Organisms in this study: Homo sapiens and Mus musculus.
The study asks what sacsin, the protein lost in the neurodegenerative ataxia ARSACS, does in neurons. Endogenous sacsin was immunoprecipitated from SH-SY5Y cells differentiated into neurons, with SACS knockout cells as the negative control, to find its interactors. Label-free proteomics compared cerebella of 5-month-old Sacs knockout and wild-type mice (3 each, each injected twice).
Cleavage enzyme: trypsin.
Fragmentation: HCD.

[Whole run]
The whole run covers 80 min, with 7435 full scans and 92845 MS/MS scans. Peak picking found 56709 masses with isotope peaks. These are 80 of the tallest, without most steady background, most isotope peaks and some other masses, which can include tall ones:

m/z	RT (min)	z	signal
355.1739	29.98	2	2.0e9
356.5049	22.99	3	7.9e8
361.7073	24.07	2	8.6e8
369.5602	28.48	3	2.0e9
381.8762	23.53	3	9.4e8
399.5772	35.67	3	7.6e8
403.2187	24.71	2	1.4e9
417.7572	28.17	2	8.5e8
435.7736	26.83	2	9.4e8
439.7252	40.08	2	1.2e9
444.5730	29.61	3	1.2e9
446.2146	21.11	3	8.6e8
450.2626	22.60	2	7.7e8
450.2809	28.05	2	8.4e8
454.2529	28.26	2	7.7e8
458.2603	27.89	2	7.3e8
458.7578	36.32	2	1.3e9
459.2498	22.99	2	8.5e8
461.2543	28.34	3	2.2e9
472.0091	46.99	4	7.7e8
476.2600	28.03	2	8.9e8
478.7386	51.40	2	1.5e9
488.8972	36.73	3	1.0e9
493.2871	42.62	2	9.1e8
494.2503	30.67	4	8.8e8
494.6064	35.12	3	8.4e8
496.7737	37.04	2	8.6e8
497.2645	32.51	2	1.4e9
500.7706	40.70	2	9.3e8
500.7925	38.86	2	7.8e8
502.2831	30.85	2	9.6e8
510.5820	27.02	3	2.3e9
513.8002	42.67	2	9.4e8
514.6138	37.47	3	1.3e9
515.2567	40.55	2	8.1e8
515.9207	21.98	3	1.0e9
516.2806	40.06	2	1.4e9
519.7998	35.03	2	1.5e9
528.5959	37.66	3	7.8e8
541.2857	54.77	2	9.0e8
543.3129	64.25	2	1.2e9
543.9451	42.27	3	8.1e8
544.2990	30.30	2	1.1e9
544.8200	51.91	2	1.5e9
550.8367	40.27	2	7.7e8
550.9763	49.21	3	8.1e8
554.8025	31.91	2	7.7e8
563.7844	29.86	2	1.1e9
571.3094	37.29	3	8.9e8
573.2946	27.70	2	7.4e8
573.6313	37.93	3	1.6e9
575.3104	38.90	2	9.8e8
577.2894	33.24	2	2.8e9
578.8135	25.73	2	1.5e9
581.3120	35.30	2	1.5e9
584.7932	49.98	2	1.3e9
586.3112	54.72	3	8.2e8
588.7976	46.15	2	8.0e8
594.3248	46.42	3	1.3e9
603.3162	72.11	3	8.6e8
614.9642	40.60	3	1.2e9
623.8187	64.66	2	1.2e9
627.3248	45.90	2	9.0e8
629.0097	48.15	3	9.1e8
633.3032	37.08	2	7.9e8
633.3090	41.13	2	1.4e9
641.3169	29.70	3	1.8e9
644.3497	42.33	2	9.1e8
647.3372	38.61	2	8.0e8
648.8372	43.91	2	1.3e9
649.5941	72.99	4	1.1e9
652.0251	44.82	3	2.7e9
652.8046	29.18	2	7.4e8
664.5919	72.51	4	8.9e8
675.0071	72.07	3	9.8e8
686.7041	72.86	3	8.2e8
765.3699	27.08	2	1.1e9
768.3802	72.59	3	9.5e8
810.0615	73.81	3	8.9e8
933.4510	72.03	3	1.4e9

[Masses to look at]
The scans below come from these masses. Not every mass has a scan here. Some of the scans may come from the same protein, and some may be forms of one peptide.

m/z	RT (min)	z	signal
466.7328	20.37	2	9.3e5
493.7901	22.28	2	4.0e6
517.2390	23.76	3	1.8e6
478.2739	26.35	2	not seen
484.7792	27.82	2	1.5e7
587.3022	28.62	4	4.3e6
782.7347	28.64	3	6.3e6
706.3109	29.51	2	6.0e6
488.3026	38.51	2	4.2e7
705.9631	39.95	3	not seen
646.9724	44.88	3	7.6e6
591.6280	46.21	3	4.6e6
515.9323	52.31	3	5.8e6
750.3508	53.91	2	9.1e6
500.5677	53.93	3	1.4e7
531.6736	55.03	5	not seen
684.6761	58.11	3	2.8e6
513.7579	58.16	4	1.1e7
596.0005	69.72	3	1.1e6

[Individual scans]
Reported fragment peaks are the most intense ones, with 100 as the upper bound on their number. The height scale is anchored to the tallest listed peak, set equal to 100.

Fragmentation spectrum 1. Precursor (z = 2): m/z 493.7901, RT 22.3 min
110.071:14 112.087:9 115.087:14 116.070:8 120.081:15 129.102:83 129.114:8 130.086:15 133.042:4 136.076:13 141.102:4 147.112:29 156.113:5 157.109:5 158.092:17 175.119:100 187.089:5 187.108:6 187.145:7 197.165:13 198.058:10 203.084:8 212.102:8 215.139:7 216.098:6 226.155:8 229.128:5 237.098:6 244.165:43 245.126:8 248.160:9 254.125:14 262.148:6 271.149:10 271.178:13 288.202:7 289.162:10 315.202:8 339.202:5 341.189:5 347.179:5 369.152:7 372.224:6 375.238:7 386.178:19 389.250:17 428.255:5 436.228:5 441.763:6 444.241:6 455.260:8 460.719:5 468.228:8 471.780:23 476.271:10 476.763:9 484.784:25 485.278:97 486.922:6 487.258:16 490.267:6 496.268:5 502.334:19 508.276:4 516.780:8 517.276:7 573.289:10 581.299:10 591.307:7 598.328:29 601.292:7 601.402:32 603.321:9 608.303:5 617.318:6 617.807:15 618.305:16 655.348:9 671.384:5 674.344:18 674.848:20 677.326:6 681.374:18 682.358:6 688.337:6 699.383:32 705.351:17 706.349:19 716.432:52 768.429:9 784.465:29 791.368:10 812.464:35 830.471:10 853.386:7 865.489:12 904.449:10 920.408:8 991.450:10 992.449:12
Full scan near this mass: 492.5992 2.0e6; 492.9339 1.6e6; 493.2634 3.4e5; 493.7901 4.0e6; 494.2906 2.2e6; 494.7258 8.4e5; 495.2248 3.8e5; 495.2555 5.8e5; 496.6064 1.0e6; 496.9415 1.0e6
Possible sequences:
* NRDVITLR, very strong, 99%
From: START domain-containing protein 10 (Stard10, Q9JMD3)
Assignments:
112.087 → imm(R-NH3)
129.114 → imm(R)
157.109 → y1-H2O
158.092 → y1-NH3
175.119 → y1
187.145 → int IT-CO
215.139 → int IT
254.125 → b2-NH3
271.149 → b2
271.178 → y2-NH3
288.202 → y2
341.189 → b6-H2O++
369.152 → b3-NH3
372.224 → y3-NH3
386.178 → b3
389.250 → y3
428.255 → y7-NH3++
484.784 → precursor-H2O++
485.278 → precursor-NH3++
502.334 → y4
581.299 → b5-NH3
598.328 → b5
601.402 → y5
671.384 → a6
681.374 → b6-H2O
682.358 → b6-NH3
699.383 → b6
716.432 → y6
784.465 → a7
812.464 → b7

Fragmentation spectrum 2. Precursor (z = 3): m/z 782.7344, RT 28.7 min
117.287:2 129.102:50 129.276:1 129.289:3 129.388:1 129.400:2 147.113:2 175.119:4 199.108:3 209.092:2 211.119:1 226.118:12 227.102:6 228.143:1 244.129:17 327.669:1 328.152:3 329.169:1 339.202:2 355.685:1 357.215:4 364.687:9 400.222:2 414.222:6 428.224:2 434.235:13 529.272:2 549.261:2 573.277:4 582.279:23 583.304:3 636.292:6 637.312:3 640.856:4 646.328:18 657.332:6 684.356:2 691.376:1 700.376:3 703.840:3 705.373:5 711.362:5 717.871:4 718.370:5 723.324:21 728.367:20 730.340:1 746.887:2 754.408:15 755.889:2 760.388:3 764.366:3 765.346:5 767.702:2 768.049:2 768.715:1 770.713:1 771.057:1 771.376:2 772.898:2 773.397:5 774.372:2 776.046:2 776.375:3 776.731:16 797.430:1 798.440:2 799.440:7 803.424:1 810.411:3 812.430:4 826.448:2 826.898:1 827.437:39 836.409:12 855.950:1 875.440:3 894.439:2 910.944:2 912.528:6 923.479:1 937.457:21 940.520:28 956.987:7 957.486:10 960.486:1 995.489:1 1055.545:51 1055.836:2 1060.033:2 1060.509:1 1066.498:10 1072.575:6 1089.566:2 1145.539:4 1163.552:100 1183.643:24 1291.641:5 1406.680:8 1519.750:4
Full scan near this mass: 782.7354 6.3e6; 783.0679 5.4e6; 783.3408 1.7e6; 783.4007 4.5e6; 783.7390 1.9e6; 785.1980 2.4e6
Possible sequences:
* AREATQAVLDKPETLSSDASTR, very strong, 99%
From: Very long-chain specific acyl-CoA dehydrogenase, mitochondrial (Acadvl, P50544)
Assignments:
175.119 → y1
199.108 → int PE-CO
209.092 → int PE-H2O
211.119 → b2-NH3
227.102 → int PE
228.143 → b2
244.129 → int DK
328.152 → int PET
329.169 → b6++
355.685 → b7-H2O++
357.215 → int LDK
364.687 → b7++
400.222 → int TQAV
414.222 → b8++
428.224 → b4
434.235 → y4
529.272 → b5
549.261 → y5
573.277 → y11-H2O++
582.279 → y11++
636.292 → y6
640.856 → b12++
646.328 → y12++
657.332 → b6
700.376 → a7
703.840 → y13++
705.373 → b13++
723.324 → y7
728.367 → b7
746.887 → b14-H2O++
755.889 → b14++
760.388 → y14++
776.731 → precursor-H2O+++
799.440 → a8
803.424 → b15-H2O++
810.411 → b8-NH3
812.430 → b15++
827.437 → b8
836.409 → y8
855.950 → b16++
912.528 → a9
937.457 → y9
940.520 → b9
956.987 → b18++
957.486 → b18++ isotope
1055.545 → b10
1060.033 → y20++
1066.498 → y10
1145.539 → y11-H2O
1163.552 → y11
1183.643 → b11
1291.641 → y12
1406.680 → y13
1519.750 → y14

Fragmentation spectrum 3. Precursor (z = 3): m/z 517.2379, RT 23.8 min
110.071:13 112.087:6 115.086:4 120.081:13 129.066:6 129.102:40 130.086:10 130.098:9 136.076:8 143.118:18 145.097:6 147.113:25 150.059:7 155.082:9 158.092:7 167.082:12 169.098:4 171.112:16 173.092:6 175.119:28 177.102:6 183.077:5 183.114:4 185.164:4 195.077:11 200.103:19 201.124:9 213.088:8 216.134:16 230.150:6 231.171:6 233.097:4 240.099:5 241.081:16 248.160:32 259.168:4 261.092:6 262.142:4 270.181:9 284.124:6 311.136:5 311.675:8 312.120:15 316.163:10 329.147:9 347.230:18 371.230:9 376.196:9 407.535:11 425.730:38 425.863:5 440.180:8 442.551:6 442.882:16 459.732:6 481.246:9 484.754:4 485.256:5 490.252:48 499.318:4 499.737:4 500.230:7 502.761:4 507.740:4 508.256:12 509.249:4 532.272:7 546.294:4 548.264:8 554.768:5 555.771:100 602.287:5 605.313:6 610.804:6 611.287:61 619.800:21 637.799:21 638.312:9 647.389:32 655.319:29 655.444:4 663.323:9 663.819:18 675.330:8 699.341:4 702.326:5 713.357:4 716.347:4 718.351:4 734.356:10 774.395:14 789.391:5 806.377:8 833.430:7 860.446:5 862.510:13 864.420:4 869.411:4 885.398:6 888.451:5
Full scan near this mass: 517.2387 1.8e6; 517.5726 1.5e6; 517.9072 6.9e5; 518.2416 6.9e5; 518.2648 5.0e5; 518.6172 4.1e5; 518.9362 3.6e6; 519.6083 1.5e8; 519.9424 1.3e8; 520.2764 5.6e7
Possible sequences:
* EE(-18.01)AQMEVEQYRR, weak, 45%
* E(-18.01)EAQMEVEQYRR, weak, 45%
From: V-type proton ATPase subunit G 2 (Atp6v1g2, Q9WTT4)
Assignments under the best match:
112.087 → imm(R-NH3)
136.076 → imm(Y)
158.092 → y1-NH3
175.119 → y1
213.088 → a2
241.081 → b2
284.124 → a3
311.136 → int E(-18.01)AQ
311.675 → y4++
312.120 → b3
376.196 → y5++
425.730 → y6++
440.180 → b4
481.246 → y7-H2O++
490.252 → y7++
555.771 → y8++
605.313 → y4-NH3
611.287 → y9-NH3++
619.800 → y9++
655.319 → y10++
702.326 → y11-NH3++
734.356 → y5-NH3
833.430 → y6-NH3

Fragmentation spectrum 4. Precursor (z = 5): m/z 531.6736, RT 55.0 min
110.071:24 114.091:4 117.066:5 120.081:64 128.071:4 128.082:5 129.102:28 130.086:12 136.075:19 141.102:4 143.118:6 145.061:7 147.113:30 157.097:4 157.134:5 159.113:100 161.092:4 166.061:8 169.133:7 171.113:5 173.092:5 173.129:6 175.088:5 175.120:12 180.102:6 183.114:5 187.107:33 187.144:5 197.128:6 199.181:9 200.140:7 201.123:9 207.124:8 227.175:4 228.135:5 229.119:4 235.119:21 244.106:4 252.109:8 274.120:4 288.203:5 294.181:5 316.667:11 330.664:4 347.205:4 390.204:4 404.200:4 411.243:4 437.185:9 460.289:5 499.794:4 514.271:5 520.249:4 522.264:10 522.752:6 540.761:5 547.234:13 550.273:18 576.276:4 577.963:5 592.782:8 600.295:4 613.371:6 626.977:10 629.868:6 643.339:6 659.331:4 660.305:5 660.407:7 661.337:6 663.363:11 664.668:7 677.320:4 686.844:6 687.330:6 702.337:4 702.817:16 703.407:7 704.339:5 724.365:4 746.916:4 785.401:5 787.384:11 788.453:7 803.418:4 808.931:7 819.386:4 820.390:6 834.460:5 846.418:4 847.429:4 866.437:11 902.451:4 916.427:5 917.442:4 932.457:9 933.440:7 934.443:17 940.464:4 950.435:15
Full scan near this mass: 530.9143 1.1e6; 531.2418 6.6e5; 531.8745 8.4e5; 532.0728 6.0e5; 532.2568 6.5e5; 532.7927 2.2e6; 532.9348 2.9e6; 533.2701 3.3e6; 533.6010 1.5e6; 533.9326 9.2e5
Possible sequences:
* NHQGLLLM(+15.99)DTTFRDAHQSLLATR, very strong, 99%
From: Pyruvate carboxylase, mitochondrial (Pc, Q05920)
Assignments:
110.071 → imm(H)
120.081 → imm(F)
175.120 → y1
252.109 → b2
347.205 → y3
437.185 → b4
460.289 → y4
520.249 → int TFRD
550.273 → b5
577.963 → y15+++
626.977 → y16+++
660.407 → y6
663.363 → b6
664.668 → y17+++
788.453 → y7
808.931 → y14++
847.429 → y22+++
866.437 → y15++

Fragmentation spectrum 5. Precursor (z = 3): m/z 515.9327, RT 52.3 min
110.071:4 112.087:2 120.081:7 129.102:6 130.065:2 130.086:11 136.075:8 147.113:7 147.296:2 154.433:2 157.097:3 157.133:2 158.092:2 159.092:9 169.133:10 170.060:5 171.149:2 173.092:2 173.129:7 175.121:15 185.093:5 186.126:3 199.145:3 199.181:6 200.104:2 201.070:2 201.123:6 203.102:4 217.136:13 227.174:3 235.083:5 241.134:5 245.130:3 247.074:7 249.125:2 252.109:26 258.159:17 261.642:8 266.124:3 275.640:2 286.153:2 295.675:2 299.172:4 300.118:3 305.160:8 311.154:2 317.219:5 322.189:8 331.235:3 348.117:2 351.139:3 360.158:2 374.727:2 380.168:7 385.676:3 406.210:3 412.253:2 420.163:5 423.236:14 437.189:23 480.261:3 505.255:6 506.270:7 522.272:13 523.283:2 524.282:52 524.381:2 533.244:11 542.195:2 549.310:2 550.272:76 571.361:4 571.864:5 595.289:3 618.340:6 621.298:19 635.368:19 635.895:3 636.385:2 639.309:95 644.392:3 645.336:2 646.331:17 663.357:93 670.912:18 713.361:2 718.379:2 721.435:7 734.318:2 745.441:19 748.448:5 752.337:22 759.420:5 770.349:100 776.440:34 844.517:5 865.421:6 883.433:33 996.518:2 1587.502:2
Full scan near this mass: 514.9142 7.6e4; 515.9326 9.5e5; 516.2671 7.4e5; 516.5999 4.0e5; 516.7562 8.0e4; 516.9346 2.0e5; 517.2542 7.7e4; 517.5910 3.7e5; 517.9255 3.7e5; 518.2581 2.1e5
Relative to scan 4, the neutral mass is about 1108.56 Da lighter. The peaks in common include scan 4's b2, b4, b5, b6 and y1.
Possible sequences:
* NHQGLLLMDTTFR, very strong, 99%
From: Pyruvate carboxylase, mitochondrial (Pc, Q05920)
Assignments:
110.071 → imm(H)
112.087 → imm(R-NH3)
120.081 → imm(F)
158.092 → y1-NH3
175.121 → y1
185.093 → int TT-H2O
199.181 → int LL-CO
203.102 → int TT
217.136 → int LM-CO
227.174 → int LL
235.083 → b2-NH3
245.130 → int LM
247.074 → int MD
249.125 → int TF
252.109 → b2
266.124 → int HQ
275.640 → b5++
299.172 → int QGL
305.160 → y2-NH3
311.154 → y5-H2O++
322.189 → y2
360.158 → int LMD
380.168 → b3
385.676 → y6++
406.210 → y3-NH3
412.253 → int QGLL
420.163 → b4-NH3
423.236 → y3
437.189 → b4
506.270 → y4-H2O
524.282 → y4
533.244 → b5-NH3
550.272 → b5
621.298 → y5-H2O
639.309 → y5
646.331 → b6-NH3
663.357 → b6
748.448 → a7
752.337 → y6-H2O
759.420 → b7-NH3
770.349 → y6
776.440 → b7
865.421 → y7-H2O
883.433 → y7
996.518 → y8

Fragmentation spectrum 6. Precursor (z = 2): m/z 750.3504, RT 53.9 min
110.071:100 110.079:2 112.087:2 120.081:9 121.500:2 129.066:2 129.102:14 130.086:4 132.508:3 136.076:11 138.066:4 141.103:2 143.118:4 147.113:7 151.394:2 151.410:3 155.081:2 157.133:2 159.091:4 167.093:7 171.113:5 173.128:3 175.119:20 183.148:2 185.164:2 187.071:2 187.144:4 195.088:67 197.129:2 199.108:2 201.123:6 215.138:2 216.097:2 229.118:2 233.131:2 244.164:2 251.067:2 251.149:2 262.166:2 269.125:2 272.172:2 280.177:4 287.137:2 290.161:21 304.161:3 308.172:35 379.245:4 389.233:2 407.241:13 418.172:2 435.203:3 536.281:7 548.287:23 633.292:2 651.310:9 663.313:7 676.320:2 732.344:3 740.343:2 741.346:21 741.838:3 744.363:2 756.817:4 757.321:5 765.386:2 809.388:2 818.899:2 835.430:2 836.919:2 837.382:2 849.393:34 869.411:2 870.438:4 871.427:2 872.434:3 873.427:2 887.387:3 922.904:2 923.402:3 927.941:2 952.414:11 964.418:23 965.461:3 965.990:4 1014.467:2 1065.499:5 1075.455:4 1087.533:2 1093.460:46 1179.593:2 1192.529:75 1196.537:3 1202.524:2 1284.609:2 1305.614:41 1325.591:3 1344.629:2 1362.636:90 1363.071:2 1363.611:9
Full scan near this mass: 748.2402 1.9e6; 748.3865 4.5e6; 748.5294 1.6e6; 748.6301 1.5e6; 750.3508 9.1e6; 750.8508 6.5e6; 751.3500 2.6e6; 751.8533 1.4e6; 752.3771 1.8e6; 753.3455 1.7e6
Possible sequences:
* HGIVEDWDLMER, very strong, 99%
From: Actin-related protein 3 (Actr3, Q99JY9) (or a close relative)
Assignments:
110.071 → imm(H)
112.087 → imm(R-NH3)
143.118 → int GI-CO
159.091 → imm(W)
167.093 → a2
171.113 → int GI
175.119 → y1
195.088 → b2
201.123 → int VE-CO
229.118 → int VE
280.177 → a3
287.137 → y2-NH3
290.161 → b3-H2O
304.161 → y2
308.172 → b3
379.245 → a4
389.233 → b4-H2O
407.241 → b4
418.172 → y3-NH3
435.203 → y3
536.281 → b5
548.287 → y4
651.310 → b6
663.313 → y5
741.346 → precursor-H2O++
741.838 → precursor-NH3++
809.388 → a7
837.382 → b7
849.393 → y6
952.414 → b8
964.418 → y7
1065.499 → b9
1075.455 → y8-H2O
1093.460 → y8
1192.529 → y9
1196.537 → b10
1305.614 → y10
1325.591 → b11
1344.629 → y11-H2O
1362.636 → y11

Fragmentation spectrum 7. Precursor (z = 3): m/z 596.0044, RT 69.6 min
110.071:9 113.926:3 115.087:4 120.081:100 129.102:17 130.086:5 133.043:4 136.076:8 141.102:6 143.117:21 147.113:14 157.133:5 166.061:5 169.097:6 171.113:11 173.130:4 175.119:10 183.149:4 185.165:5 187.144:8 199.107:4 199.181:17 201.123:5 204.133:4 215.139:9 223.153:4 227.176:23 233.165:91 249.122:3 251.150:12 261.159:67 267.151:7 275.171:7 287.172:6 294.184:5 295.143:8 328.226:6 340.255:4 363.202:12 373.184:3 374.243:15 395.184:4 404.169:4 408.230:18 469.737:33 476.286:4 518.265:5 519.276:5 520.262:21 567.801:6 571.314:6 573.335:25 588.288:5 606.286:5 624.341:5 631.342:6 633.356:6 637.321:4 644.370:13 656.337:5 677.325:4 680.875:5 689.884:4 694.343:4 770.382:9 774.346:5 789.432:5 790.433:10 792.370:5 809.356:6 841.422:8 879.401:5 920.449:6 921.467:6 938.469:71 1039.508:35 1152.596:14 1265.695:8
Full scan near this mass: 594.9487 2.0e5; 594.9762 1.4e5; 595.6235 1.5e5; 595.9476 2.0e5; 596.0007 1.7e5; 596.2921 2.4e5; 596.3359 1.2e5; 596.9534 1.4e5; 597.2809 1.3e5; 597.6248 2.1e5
Possible sequences:
* LFFILLTPANHSVADK, strong, 90%
From: Intermembrane lipid transfer protein VPS13A (Vps13a, Q5H8C4)
Assignments:
110.071 → imm(H)
120.081 → imm(F)
129.102 → y1-H2O
130.086 → y1-NH3
141.102 → int PA-CO
143.117 → int VA-CO
147.113 → y1
169.097 → int PA
171.113 → int VA
187.144 → int LT-CO
199.107 → int TP
199.181 → int IL-CO
215.139 → int LT
227.176 → int IL
233.165 → a2
261.159 → b2
267.151 → int FF-CO
295.143 → int FF
328.226 → int LLT
374.243 → int FIL
408.230 → b3
469.737 → y9++
519.276 → y5
520.262 → y10++
567.801 → y11-H2O++
624.341 → y12-H2O++
633.356 → y12++
656.337 → y6
680.875 → y13-H2O++
689.884 → y13++
770.382 → y7
841.422 → y8
920.449 → y9-H2O
938.469 → y9
1039.508 → y10
1152.596 → y11
1265.695 → y12

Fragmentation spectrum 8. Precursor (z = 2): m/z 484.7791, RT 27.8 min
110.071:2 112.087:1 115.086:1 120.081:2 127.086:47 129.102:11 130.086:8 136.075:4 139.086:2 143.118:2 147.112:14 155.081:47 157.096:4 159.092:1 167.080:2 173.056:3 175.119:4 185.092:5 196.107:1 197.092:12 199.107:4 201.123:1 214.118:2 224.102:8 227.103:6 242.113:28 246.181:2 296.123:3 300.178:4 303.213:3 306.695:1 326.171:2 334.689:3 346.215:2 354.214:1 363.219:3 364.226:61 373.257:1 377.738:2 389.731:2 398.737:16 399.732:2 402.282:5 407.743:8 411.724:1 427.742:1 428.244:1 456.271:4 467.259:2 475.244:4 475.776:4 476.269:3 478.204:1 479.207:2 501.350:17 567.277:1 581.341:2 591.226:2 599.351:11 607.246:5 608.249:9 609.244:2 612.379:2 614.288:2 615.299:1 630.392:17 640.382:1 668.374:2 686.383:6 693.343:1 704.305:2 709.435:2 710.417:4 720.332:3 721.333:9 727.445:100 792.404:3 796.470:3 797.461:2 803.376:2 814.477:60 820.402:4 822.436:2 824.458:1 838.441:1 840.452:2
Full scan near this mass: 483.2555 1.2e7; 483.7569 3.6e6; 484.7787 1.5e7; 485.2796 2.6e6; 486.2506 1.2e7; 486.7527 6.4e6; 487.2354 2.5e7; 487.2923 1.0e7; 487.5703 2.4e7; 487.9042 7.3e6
Possible sequences:
* GPSPEVVRK, very strong, 99%
From: Pyruvate carboxylase, mitochondrial (Pc, Q05920)
Assignments:
112.087 → imm(R-NH3)
127.086 → a2
129.102 → y1-H2O
130.086 → y1-NH3
147.112 → y1
155.081 → b2
157.096 → int PS-CO
167.080 → int PS-H2O
185.092 → int PS
199.107 → int PE-CO
214.118 → a3
224.102 → b3-H2O
227.103 → int PE
242.113 → b3
303.213 → y2
306.695 → y5-H2O++
326.171 → int PEV
364.226 → y6++
398.737 → y7-H2O++
402.282 → y3
407.743 → y7++
411.724 → b8++
456.271 → y8++
475.776 → precursor-H2O++
476.269 → precursor-NH3++
501.350 → y4
567.277 → b6
581.341 → int PEVVR
612.379 → y5-H2O
630.392 → y5
709.435 → y6-H2O
710.417 → y6-NH3
727.445 → y6
796.470 → y7-H2O
814.477 → y7

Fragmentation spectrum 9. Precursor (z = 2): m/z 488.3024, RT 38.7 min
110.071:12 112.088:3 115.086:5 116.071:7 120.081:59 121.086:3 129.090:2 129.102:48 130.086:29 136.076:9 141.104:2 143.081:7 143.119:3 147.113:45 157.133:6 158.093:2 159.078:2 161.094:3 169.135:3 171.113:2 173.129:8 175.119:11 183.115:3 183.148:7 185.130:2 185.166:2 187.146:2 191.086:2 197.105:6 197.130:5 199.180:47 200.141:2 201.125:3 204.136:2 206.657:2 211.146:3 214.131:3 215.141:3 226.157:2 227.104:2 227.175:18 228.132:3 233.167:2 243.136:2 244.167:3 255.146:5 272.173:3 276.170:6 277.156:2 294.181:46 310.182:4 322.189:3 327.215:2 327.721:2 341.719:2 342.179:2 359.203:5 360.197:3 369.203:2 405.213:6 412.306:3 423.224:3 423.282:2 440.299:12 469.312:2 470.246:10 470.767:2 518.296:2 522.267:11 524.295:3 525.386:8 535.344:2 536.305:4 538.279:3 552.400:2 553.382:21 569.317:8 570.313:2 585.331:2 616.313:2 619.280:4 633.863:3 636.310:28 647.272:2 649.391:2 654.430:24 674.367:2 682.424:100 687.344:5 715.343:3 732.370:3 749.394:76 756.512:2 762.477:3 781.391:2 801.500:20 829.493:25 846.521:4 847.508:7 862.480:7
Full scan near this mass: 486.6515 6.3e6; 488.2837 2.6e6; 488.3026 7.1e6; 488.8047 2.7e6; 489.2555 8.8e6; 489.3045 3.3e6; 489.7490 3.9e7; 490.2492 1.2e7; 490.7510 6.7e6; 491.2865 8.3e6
Possible sequences:
* GRLIIEFK, very strong, 99%
From: DnaJ homolog subfamily A member 1 (Dnaja1, P63037)
Assignments:
112.088 → imm(R-NH3)
120.081 → imm(F)
121.086 → imm(F) isotope
129.102 → y1-H2O
130.086 → y1-NH3
147.113 → y1
197.105 → b2-NH3
199.180 → int LI-CO
214.131 → b2
215.141 → int IE-CO
227.175 → int LI
243.136 → int IE
276.170 → y2-H2O
277.156 → y2-NH3
294.181 → y2
327.215 → b3
341.719 → b6++
405.213 → y3-H2O
412.306 → a4
423.224 → y3
440.299 → b4
518.296 → y4-H2O
525.386 → a5
536.305 → y4
553.382 → b5
649.391 → y5
654.430 → a6
682.424 → b6
762.477 → y6
801.500 → a7
829.493 → b7

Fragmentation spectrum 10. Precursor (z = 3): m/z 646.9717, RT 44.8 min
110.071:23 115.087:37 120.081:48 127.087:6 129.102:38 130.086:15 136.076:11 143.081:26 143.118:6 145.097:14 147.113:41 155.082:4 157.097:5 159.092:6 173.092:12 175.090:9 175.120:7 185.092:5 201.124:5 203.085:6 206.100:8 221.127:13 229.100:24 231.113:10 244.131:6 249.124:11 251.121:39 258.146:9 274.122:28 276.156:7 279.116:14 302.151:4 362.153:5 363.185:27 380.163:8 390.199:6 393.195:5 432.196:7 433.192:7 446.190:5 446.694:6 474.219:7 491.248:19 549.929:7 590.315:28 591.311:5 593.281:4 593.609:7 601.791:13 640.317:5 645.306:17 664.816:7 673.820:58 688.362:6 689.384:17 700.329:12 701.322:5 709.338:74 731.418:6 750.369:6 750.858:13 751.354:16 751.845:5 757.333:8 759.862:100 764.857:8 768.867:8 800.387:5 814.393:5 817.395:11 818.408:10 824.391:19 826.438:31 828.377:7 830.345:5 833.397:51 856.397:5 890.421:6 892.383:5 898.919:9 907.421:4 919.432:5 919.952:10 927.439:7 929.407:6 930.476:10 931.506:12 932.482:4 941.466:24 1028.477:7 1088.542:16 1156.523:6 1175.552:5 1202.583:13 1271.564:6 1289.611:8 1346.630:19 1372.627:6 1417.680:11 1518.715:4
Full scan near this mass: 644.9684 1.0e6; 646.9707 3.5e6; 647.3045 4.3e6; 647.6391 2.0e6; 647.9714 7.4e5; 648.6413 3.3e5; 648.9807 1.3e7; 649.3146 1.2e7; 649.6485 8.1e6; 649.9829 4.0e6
Possible sequences:
* AAMFTAGSNFN(+0.98)HVVQSEK, very strong, 99%
From: Protein-S-isoprenylcysteine O-methyltransferase (Icmt, Q9EQK7)
Assignments:
110.071 → imm(H)
115.087 → a2
120.081 → imm(F)
129.102 → y1-H2O
130.086 → y1-NH3
143.081 → b2
147.113 → y1
173.092 → y3-H2O++
175.090 → int AM-CO
203.085 → int AM
221.127 → int FT-CO
231.113 → int FT-H2O
249.124 → int FT
251.121 → int MF-CO
258.146 → y2-H2O
274.122 → b3
276.156 → y2
279.116 → int MF
362.153 → int MFT-H2O
363.185 → y3
380.163 → int MFT
474.219 → y4-NH3
491.248 → y4
590.315 → y5
593.281 → b6
601.791 → y10++
645.306 → y11++
664.816 → y12-H2O++
673.820 → y12++
689.384 → y6
700.329 → y13-H2O++
709.338 → y13++
750.858 → y14-H2O++
751.354 → y14-NH3++
759.862 → y14++
824.391 → y15-H2O++
826.438 → y7
833.397 → y15++
898.919 → y16++
941.466 → y8
1088.542 → y9
1202.583 → y10
1289.611 → y11
1346.630 → y12
1417.680 → y13
1518.715 → y14

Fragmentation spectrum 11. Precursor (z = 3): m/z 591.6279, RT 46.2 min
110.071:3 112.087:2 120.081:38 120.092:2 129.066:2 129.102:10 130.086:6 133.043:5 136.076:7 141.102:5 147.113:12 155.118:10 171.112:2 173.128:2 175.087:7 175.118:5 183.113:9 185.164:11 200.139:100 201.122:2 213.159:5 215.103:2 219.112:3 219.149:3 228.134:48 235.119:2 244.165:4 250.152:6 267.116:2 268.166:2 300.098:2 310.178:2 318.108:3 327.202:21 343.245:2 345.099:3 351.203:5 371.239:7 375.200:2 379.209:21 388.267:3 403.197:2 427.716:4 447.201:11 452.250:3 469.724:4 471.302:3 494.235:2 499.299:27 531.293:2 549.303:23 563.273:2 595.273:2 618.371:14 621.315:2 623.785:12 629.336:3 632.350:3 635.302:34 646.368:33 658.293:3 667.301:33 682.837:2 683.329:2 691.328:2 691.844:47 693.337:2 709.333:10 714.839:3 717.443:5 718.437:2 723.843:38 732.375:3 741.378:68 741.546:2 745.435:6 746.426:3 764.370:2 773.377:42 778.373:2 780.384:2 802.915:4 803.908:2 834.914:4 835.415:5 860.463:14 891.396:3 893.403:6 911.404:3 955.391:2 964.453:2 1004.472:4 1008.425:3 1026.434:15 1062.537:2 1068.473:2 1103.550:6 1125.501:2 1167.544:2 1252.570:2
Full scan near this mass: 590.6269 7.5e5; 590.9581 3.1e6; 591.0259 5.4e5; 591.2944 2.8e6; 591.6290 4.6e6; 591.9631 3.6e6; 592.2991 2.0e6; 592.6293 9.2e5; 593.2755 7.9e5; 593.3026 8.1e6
Possible sequences:
* NIVLSGGSTM(+15.99)FRDFGR, very strong, 99%
From: Actin-related protein 3 (Actr3, Q99JY9)
Assignments:
112.087 → imm(R-NH3)
120.081 → imm(F)
175.118 → y1
200.139 → a2
228.134 → b2
310.178 → b3-NH3
327.202 → b3
379.209 → y3
494.235 → y4
563.273 → y10-CH4SO++
595.273 → y10++
623.785 → y11++
635.302 → y12-CH4SO++
658.293 → y12-H2O++
667.301 → y12++
691.844 → y13-CH4SO++
714.839 → y13-H2O++
723.843 → y13++
741.378 → y14-CH4SO++
764.370 → y14-H2O++
773.377 → y14++
780.384 → y6-NH3

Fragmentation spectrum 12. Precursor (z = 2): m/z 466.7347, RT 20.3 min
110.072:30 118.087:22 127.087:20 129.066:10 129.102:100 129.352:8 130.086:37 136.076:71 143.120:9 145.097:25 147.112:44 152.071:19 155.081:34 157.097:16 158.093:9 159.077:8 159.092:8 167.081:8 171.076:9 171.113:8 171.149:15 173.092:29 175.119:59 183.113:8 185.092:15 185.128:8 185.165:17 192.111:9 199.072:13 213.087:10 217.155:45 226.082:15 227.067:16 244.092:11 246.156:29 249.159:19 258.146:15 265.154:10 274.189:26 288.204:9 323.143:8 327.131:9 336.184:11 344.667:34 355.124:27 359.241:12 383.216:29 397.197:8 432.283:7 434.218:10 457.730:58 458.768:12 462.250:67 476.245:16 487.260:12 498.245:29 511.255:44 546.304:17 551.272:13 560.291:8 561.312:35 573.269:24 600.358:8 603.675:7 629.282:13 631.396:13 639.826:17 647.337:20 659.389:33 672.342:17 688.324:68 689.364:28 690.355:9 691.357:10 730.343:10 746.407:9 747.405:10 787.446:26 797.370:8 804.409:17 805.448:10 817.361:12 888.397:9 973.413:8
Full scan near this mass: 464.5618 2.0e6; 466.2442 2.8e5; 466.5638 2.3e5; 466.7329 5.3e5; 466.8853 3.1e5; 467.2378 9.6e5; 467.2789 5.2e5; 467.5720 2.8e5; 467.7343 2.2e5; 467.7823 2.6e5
Possible sequences:
* QDQVCIAR, very strong, 99%
From: Eukaryotic peptide chain release factor GTP-binding subunit ERF3A (Gspt1, Q8R050) (or a close relative)
Assignments:
158.093 → y1-NH3
175.119 → y1
226.082 → b2-H2O
227.067 → b2-NH3
244.092 → b2
246.156 → y2
355.124 → b3-NH3
359.241 → y3
457.730 → precursor-H2O++
462.250 → y4
561.312 → y5
672.342 → y6-NH3
689.364 → y6
804.409 → y7

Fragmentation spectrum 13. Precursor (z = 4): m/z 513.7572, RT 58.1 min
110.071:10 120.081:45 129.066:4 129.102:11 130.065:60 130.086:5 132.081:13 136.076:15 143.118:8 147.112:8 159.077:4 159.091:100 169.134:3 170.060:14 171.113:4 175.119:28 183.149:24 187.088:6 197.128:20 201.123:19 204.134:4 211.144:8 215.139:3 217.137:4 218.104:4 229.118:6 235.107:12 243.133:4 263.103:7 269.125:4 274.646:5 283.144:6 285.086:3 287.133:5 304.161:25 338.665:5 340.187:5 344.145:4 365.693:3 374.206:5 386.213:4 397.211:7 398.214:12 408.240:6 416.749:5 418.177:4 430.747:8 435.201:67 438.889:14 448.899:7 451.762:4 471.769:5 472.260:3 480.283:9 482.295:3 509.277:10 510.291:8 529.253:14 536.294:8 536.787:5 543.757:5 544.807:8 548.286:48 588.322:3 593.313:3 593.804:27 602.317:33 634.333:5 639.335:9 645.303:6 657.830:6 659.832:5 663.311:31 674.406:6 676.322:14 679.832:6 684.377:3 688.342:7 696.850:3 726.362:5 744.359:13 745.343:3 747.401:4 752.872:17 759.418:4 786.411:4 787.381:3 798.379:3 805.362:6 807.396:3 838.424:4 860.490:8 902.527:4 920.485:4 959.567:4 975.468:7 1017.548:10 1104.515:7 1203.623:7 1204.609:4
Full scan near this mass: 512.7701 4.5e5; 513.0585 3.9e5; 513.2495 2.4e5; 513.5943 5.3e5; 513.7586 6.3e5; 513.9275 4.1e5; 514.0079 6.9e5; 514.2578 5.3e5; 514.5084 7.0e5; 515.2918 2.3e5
Relative to scan 6, this peptide measures about 552.31 Da heavier. The peaks in common include that scan's y1, y2, y3, y4 and y5. Moved by the same mass: that scan's b2 to 747.401 (b6 here), b3 to 860.490 (b7 here), b4 to 959.567 (b8 here), b6 to 1203.623 (b10 here).
Possible sequences:
* WPIRHGIVEDWDLMER, very strong, 99%
From: Actin-related protein 3 (Actr3, Q99JY9) (or a close relative)
Assignments:
110.071 → imm(H)
143.118 → int GI-CO
159.091 → imm(W)
171.113 → int GI
175.119 → y1
183.149 → int PI-CO
201.123 → int VE-CO
211.144 → int PI
218.104 → y3++
229.118 → int VE
274.646 → y4++
287.133 → y2-NH3
304.161 → y2
344.145 → int VED
365.693 → b6-NH3++
374.206 → b6++
418.177 → y3-NH3
430.747 → b7++
435.201 → y3
471.769 → b8-NH3++
480.283 → b8++
536.294 → b4-NH3
544.807 → b9++
548.286 → y4
593.313 → b10-H2O++
593.804 → b10-NH3++
602.317 → b10++
645.303 → y5-H2O
663.311 → y5
674.406 → int PIRHGI
744.359 → b12-NH3++
747.401 → b6
752.872 → b12++
860.490 → b7
959.567 → b8
1203.623 → b10

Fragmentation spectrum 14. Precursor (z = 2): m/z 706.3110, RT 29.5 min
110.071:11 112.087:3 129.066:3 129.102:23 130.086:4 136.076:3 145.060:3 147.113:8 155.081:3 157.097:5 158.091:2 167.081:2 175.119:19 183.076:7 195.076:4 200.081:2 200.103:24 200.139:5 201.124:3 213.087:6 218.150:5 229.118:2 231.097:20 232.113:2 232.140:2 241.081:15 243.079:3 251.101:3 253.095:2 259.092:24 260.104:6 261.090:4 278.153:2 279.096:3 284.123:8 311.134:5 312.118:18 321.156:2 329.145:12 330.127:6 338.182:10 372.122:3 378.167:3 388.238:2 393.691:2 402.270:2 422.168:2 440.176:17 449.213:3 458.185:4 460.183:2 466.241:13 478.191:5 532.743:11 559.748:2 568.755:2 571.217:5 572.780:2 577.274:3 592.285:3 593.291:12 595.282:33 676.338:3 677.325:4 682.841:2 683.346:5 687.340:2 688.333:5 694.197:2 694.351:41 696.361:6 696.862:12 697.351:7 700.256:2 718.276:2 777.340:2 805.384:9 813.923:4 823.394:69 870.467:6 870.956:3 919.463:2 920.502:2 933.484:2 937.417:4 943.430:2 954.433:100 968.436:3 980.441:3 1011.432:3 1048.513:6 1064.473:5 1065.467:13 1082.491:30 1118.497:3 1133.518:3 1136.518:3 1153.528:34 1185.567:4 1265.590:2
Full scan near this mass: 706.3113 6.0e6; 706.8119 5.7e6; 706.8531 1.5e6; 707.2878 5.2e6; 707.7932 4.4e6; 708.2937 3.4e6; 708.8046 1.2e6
Possible sequences:
* EEAQMEVEQYR, very strong, 99%
From: V-type proton ATPase subunit G 2 (Atp6v1g2, Q9WTT4)
Assignments:
112.087 → imm(R-NH3)
136.076 → imm(Y)
158.091 → y1-NH3
175.119 → y1
200.103 → int AQ
201.124 → int EV-CO
229.118 → int EV
231.097 → a2
232.113 → int QM-CO
241.081 → b2-H2O
243.079 → int ME-H2O
259.092 → b2
260.104 → int QM
261.090 → int ME
311.134 → int EAQ-H2O
312.118 → b3-H2O
321.156 → y2-NH3
329.145 → int EAQ
330.127 → b3
338.182 → y2
440.176 → b4-H2O
449.213 → y3-NH3
458.185 → b4
460.183 → int EAQM
466.241 → y3
532.743 → y8-H2O++
568.755 → y9-NH3++
571.217 → b5-H2O
577.274 → y9++
595.282 → y4
676.338 → y5-H2O
677.325 → y5-NH3
694.351 → y5
700.256 → b6-H2O
718.276 → b6
805.384 → y6-H2O
823.394 → y6
954.433 → y7
1064.473 → y8-H2O
1065.467 → y8-NH3
1082.491 → y8
1153.528 → y9
Probably mixed in: NIHDTSDLDAIAK (2+, m/z 706.85): y1 147.113, y2 218.150, y4 402.270, y9 933.484, b9 1011.432, y10 1048.513, y11 1185.567

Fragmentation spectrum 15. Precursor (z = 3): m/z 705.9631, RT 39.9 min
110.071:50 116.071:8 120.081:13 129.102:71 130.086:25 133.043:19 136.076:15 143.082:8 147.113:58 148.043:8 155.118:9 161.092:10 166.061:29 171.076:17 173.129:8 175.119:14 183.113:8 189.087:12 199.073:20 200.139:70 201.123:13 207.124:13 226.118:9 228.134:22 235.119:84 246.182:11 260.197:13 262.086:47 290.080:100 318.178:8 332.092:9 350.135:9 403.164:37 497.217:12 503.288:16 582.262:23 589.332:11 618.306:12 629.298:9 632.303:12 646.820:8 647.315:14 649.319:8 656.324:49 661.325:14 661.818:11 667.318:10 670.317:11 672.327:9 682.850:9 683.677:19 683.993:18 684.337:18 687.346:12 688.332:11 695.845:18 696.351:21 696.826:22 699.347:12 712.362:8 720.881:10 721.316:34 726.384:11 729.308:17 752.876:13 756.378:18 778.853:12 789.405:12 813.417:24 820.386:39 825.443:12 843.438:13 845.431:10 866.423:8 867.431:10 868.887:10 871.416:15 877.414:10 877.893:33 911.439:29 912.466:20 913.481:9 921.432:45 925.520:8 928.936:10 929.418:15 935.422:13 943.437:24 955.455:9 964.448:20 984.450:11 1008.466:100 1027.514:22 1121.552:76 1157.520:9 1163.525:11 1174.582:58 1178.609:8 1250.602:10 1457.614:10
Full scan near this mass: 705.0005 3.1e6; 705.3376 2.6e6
Possible sequences:
* MDDPTVNWSNERYEECK, moderate, 65%
From: Eukaryotic peptide chain release factor GTP-binding subunit ERF3A (Gspt1, Q8R050), if the peptide is right
Assignments:
129.102 → y1-H2O
130.086 → y1-NH3
136.076 → imm(Y)
147.113 → y1
729.308 → y11++
868.887 → y14-H2O++
877.893 → y14++
1457.614 → y11

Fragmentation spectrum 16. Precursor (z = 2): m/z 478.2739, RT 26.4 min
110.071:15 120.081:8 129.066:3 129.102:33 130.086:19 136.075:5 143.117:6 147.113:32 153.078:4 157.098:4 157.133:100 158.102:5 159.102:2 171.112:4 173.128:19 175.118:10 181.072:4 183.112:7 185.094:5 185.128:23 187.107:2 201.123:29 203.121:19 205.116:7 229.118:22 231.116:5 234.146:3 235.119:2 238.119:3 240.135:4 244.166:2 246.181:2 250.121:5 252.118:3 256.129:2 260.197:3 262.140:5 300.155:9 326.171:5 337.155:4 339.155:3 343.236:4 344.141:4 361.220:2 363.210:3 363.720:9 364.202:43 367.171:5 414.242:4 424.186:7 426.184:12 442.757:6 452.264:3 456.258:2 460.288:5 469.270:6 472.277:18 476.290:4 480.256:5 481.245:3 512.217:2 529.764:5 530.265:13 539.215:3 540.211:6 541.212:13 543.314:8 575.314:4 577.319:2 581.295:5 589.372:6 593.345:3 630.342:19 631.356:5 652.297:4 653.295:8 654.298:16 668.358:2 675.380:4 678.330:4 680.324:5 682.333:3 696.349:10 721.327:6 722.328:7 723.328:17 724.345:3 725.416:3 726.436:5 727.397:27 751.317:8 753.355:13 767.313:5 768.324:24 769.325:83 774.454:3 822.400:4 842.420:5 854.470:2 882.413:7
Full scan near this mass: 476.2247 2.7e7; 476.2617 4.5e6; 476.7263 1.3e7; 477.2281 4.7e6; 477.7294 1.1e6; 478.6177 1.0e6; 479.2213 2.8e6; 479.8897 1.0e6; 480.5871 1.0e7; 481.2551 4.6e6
Possible sequences:
* AGTHILCIK, strong, 90%
From: Pyruvate carboxylase, mitochondrial (Pc, Q05920)
Assignments:
110.071 → imm(H)
129.066 → b2
129.102 → y1-H2O
130.086 → y1-NH3
147.113 → y1
260.197 → y2
363.210 → y3
363.720 → y6++
367.171 → b4
414.242 → y7++
442.757 → y8++
452.264 → a5
469.270 → precursor-H2O++
476.290 → y4
480.256 → b5
589.372 → y5
593.345 → b6
668.358 → a7
678.330 → b7-H2O
696.349 → b7
726.436 → y6

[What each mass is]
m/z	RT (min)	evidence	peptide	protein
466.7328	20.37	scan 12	QDQVCIAR	Gspt1 (or a close relative)
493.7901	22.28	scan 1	NRDVITLR	Stard10
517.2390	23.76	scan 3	EE(-18.01)AQMEVEQYRR (site uncertain)	Atp6v1g2
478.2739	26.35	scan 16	AGTHILCIK	Pc
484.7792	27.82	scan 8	GPSPEVVRK	Pc
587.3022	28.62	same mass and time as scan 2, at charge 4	AREATQAVLDKPETLSSDASTR	Acadvl
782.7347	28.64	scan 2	AREATQAVLDKPETLSSDASTR	Acadvl
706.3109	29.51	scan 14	EEAQMEVEQYR	Atp6v1g2
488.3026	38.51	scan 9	GRLIIEFK	Dnaja1
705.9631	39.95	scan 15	MDDPTVNWSNERYEECK (uncertain)	Gspt1, if the peptide is right
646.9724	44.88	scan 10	AAMFTAGSNFN(+0.98)HVVQSEK	Icmt
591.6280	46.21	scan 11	NIVLSGGSTM(+15.99)FRDFGR	Actr3
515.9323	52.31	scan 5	NHQGLLLMDTTFR	Pc
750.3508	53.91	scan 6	HGIVEDWDLMER	Actr3 (or a close relative)
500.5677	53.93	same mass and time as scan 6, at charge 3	HGIVEDWDLMER	Actr3 (or a close relative)
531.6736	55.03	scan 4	NHQGLLLM(+15.99)DTTFRDAHQSLLATR	Pc
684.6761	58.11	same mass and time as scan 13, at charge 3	WPIRHGIVEDWDLMER	Actr3 (or a close relative)
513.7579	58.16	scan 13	WPIRHGIVEDWDLMER	Actr3 (or a close relative)
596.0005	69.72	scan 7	LFFILLTPANHSVADK	Vps13a

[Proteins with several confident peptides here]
- Scans 3 and 14: 2 peptides of V-type proton ATPase subunit G 2 (Atp6v1g2, Q9WTT4). These scans cover residues 38-49 of its 118 residues.
- Scans 4, 5, 8 and 16: 4 peptides of Pyruvate carboxylase, mitochondrial (Pc, Q05920). These scans cover residues 140-148, 559-581 and 733-741 of its 1178 residues.
- Scans 6, 11 and 13: 3 peptides of Actin-related protein 3 (Actr3, Q99JY9). These scans cover residues 76-91 and 318-333 of its 418 residues. 2 of the peptides could also come from a close relative.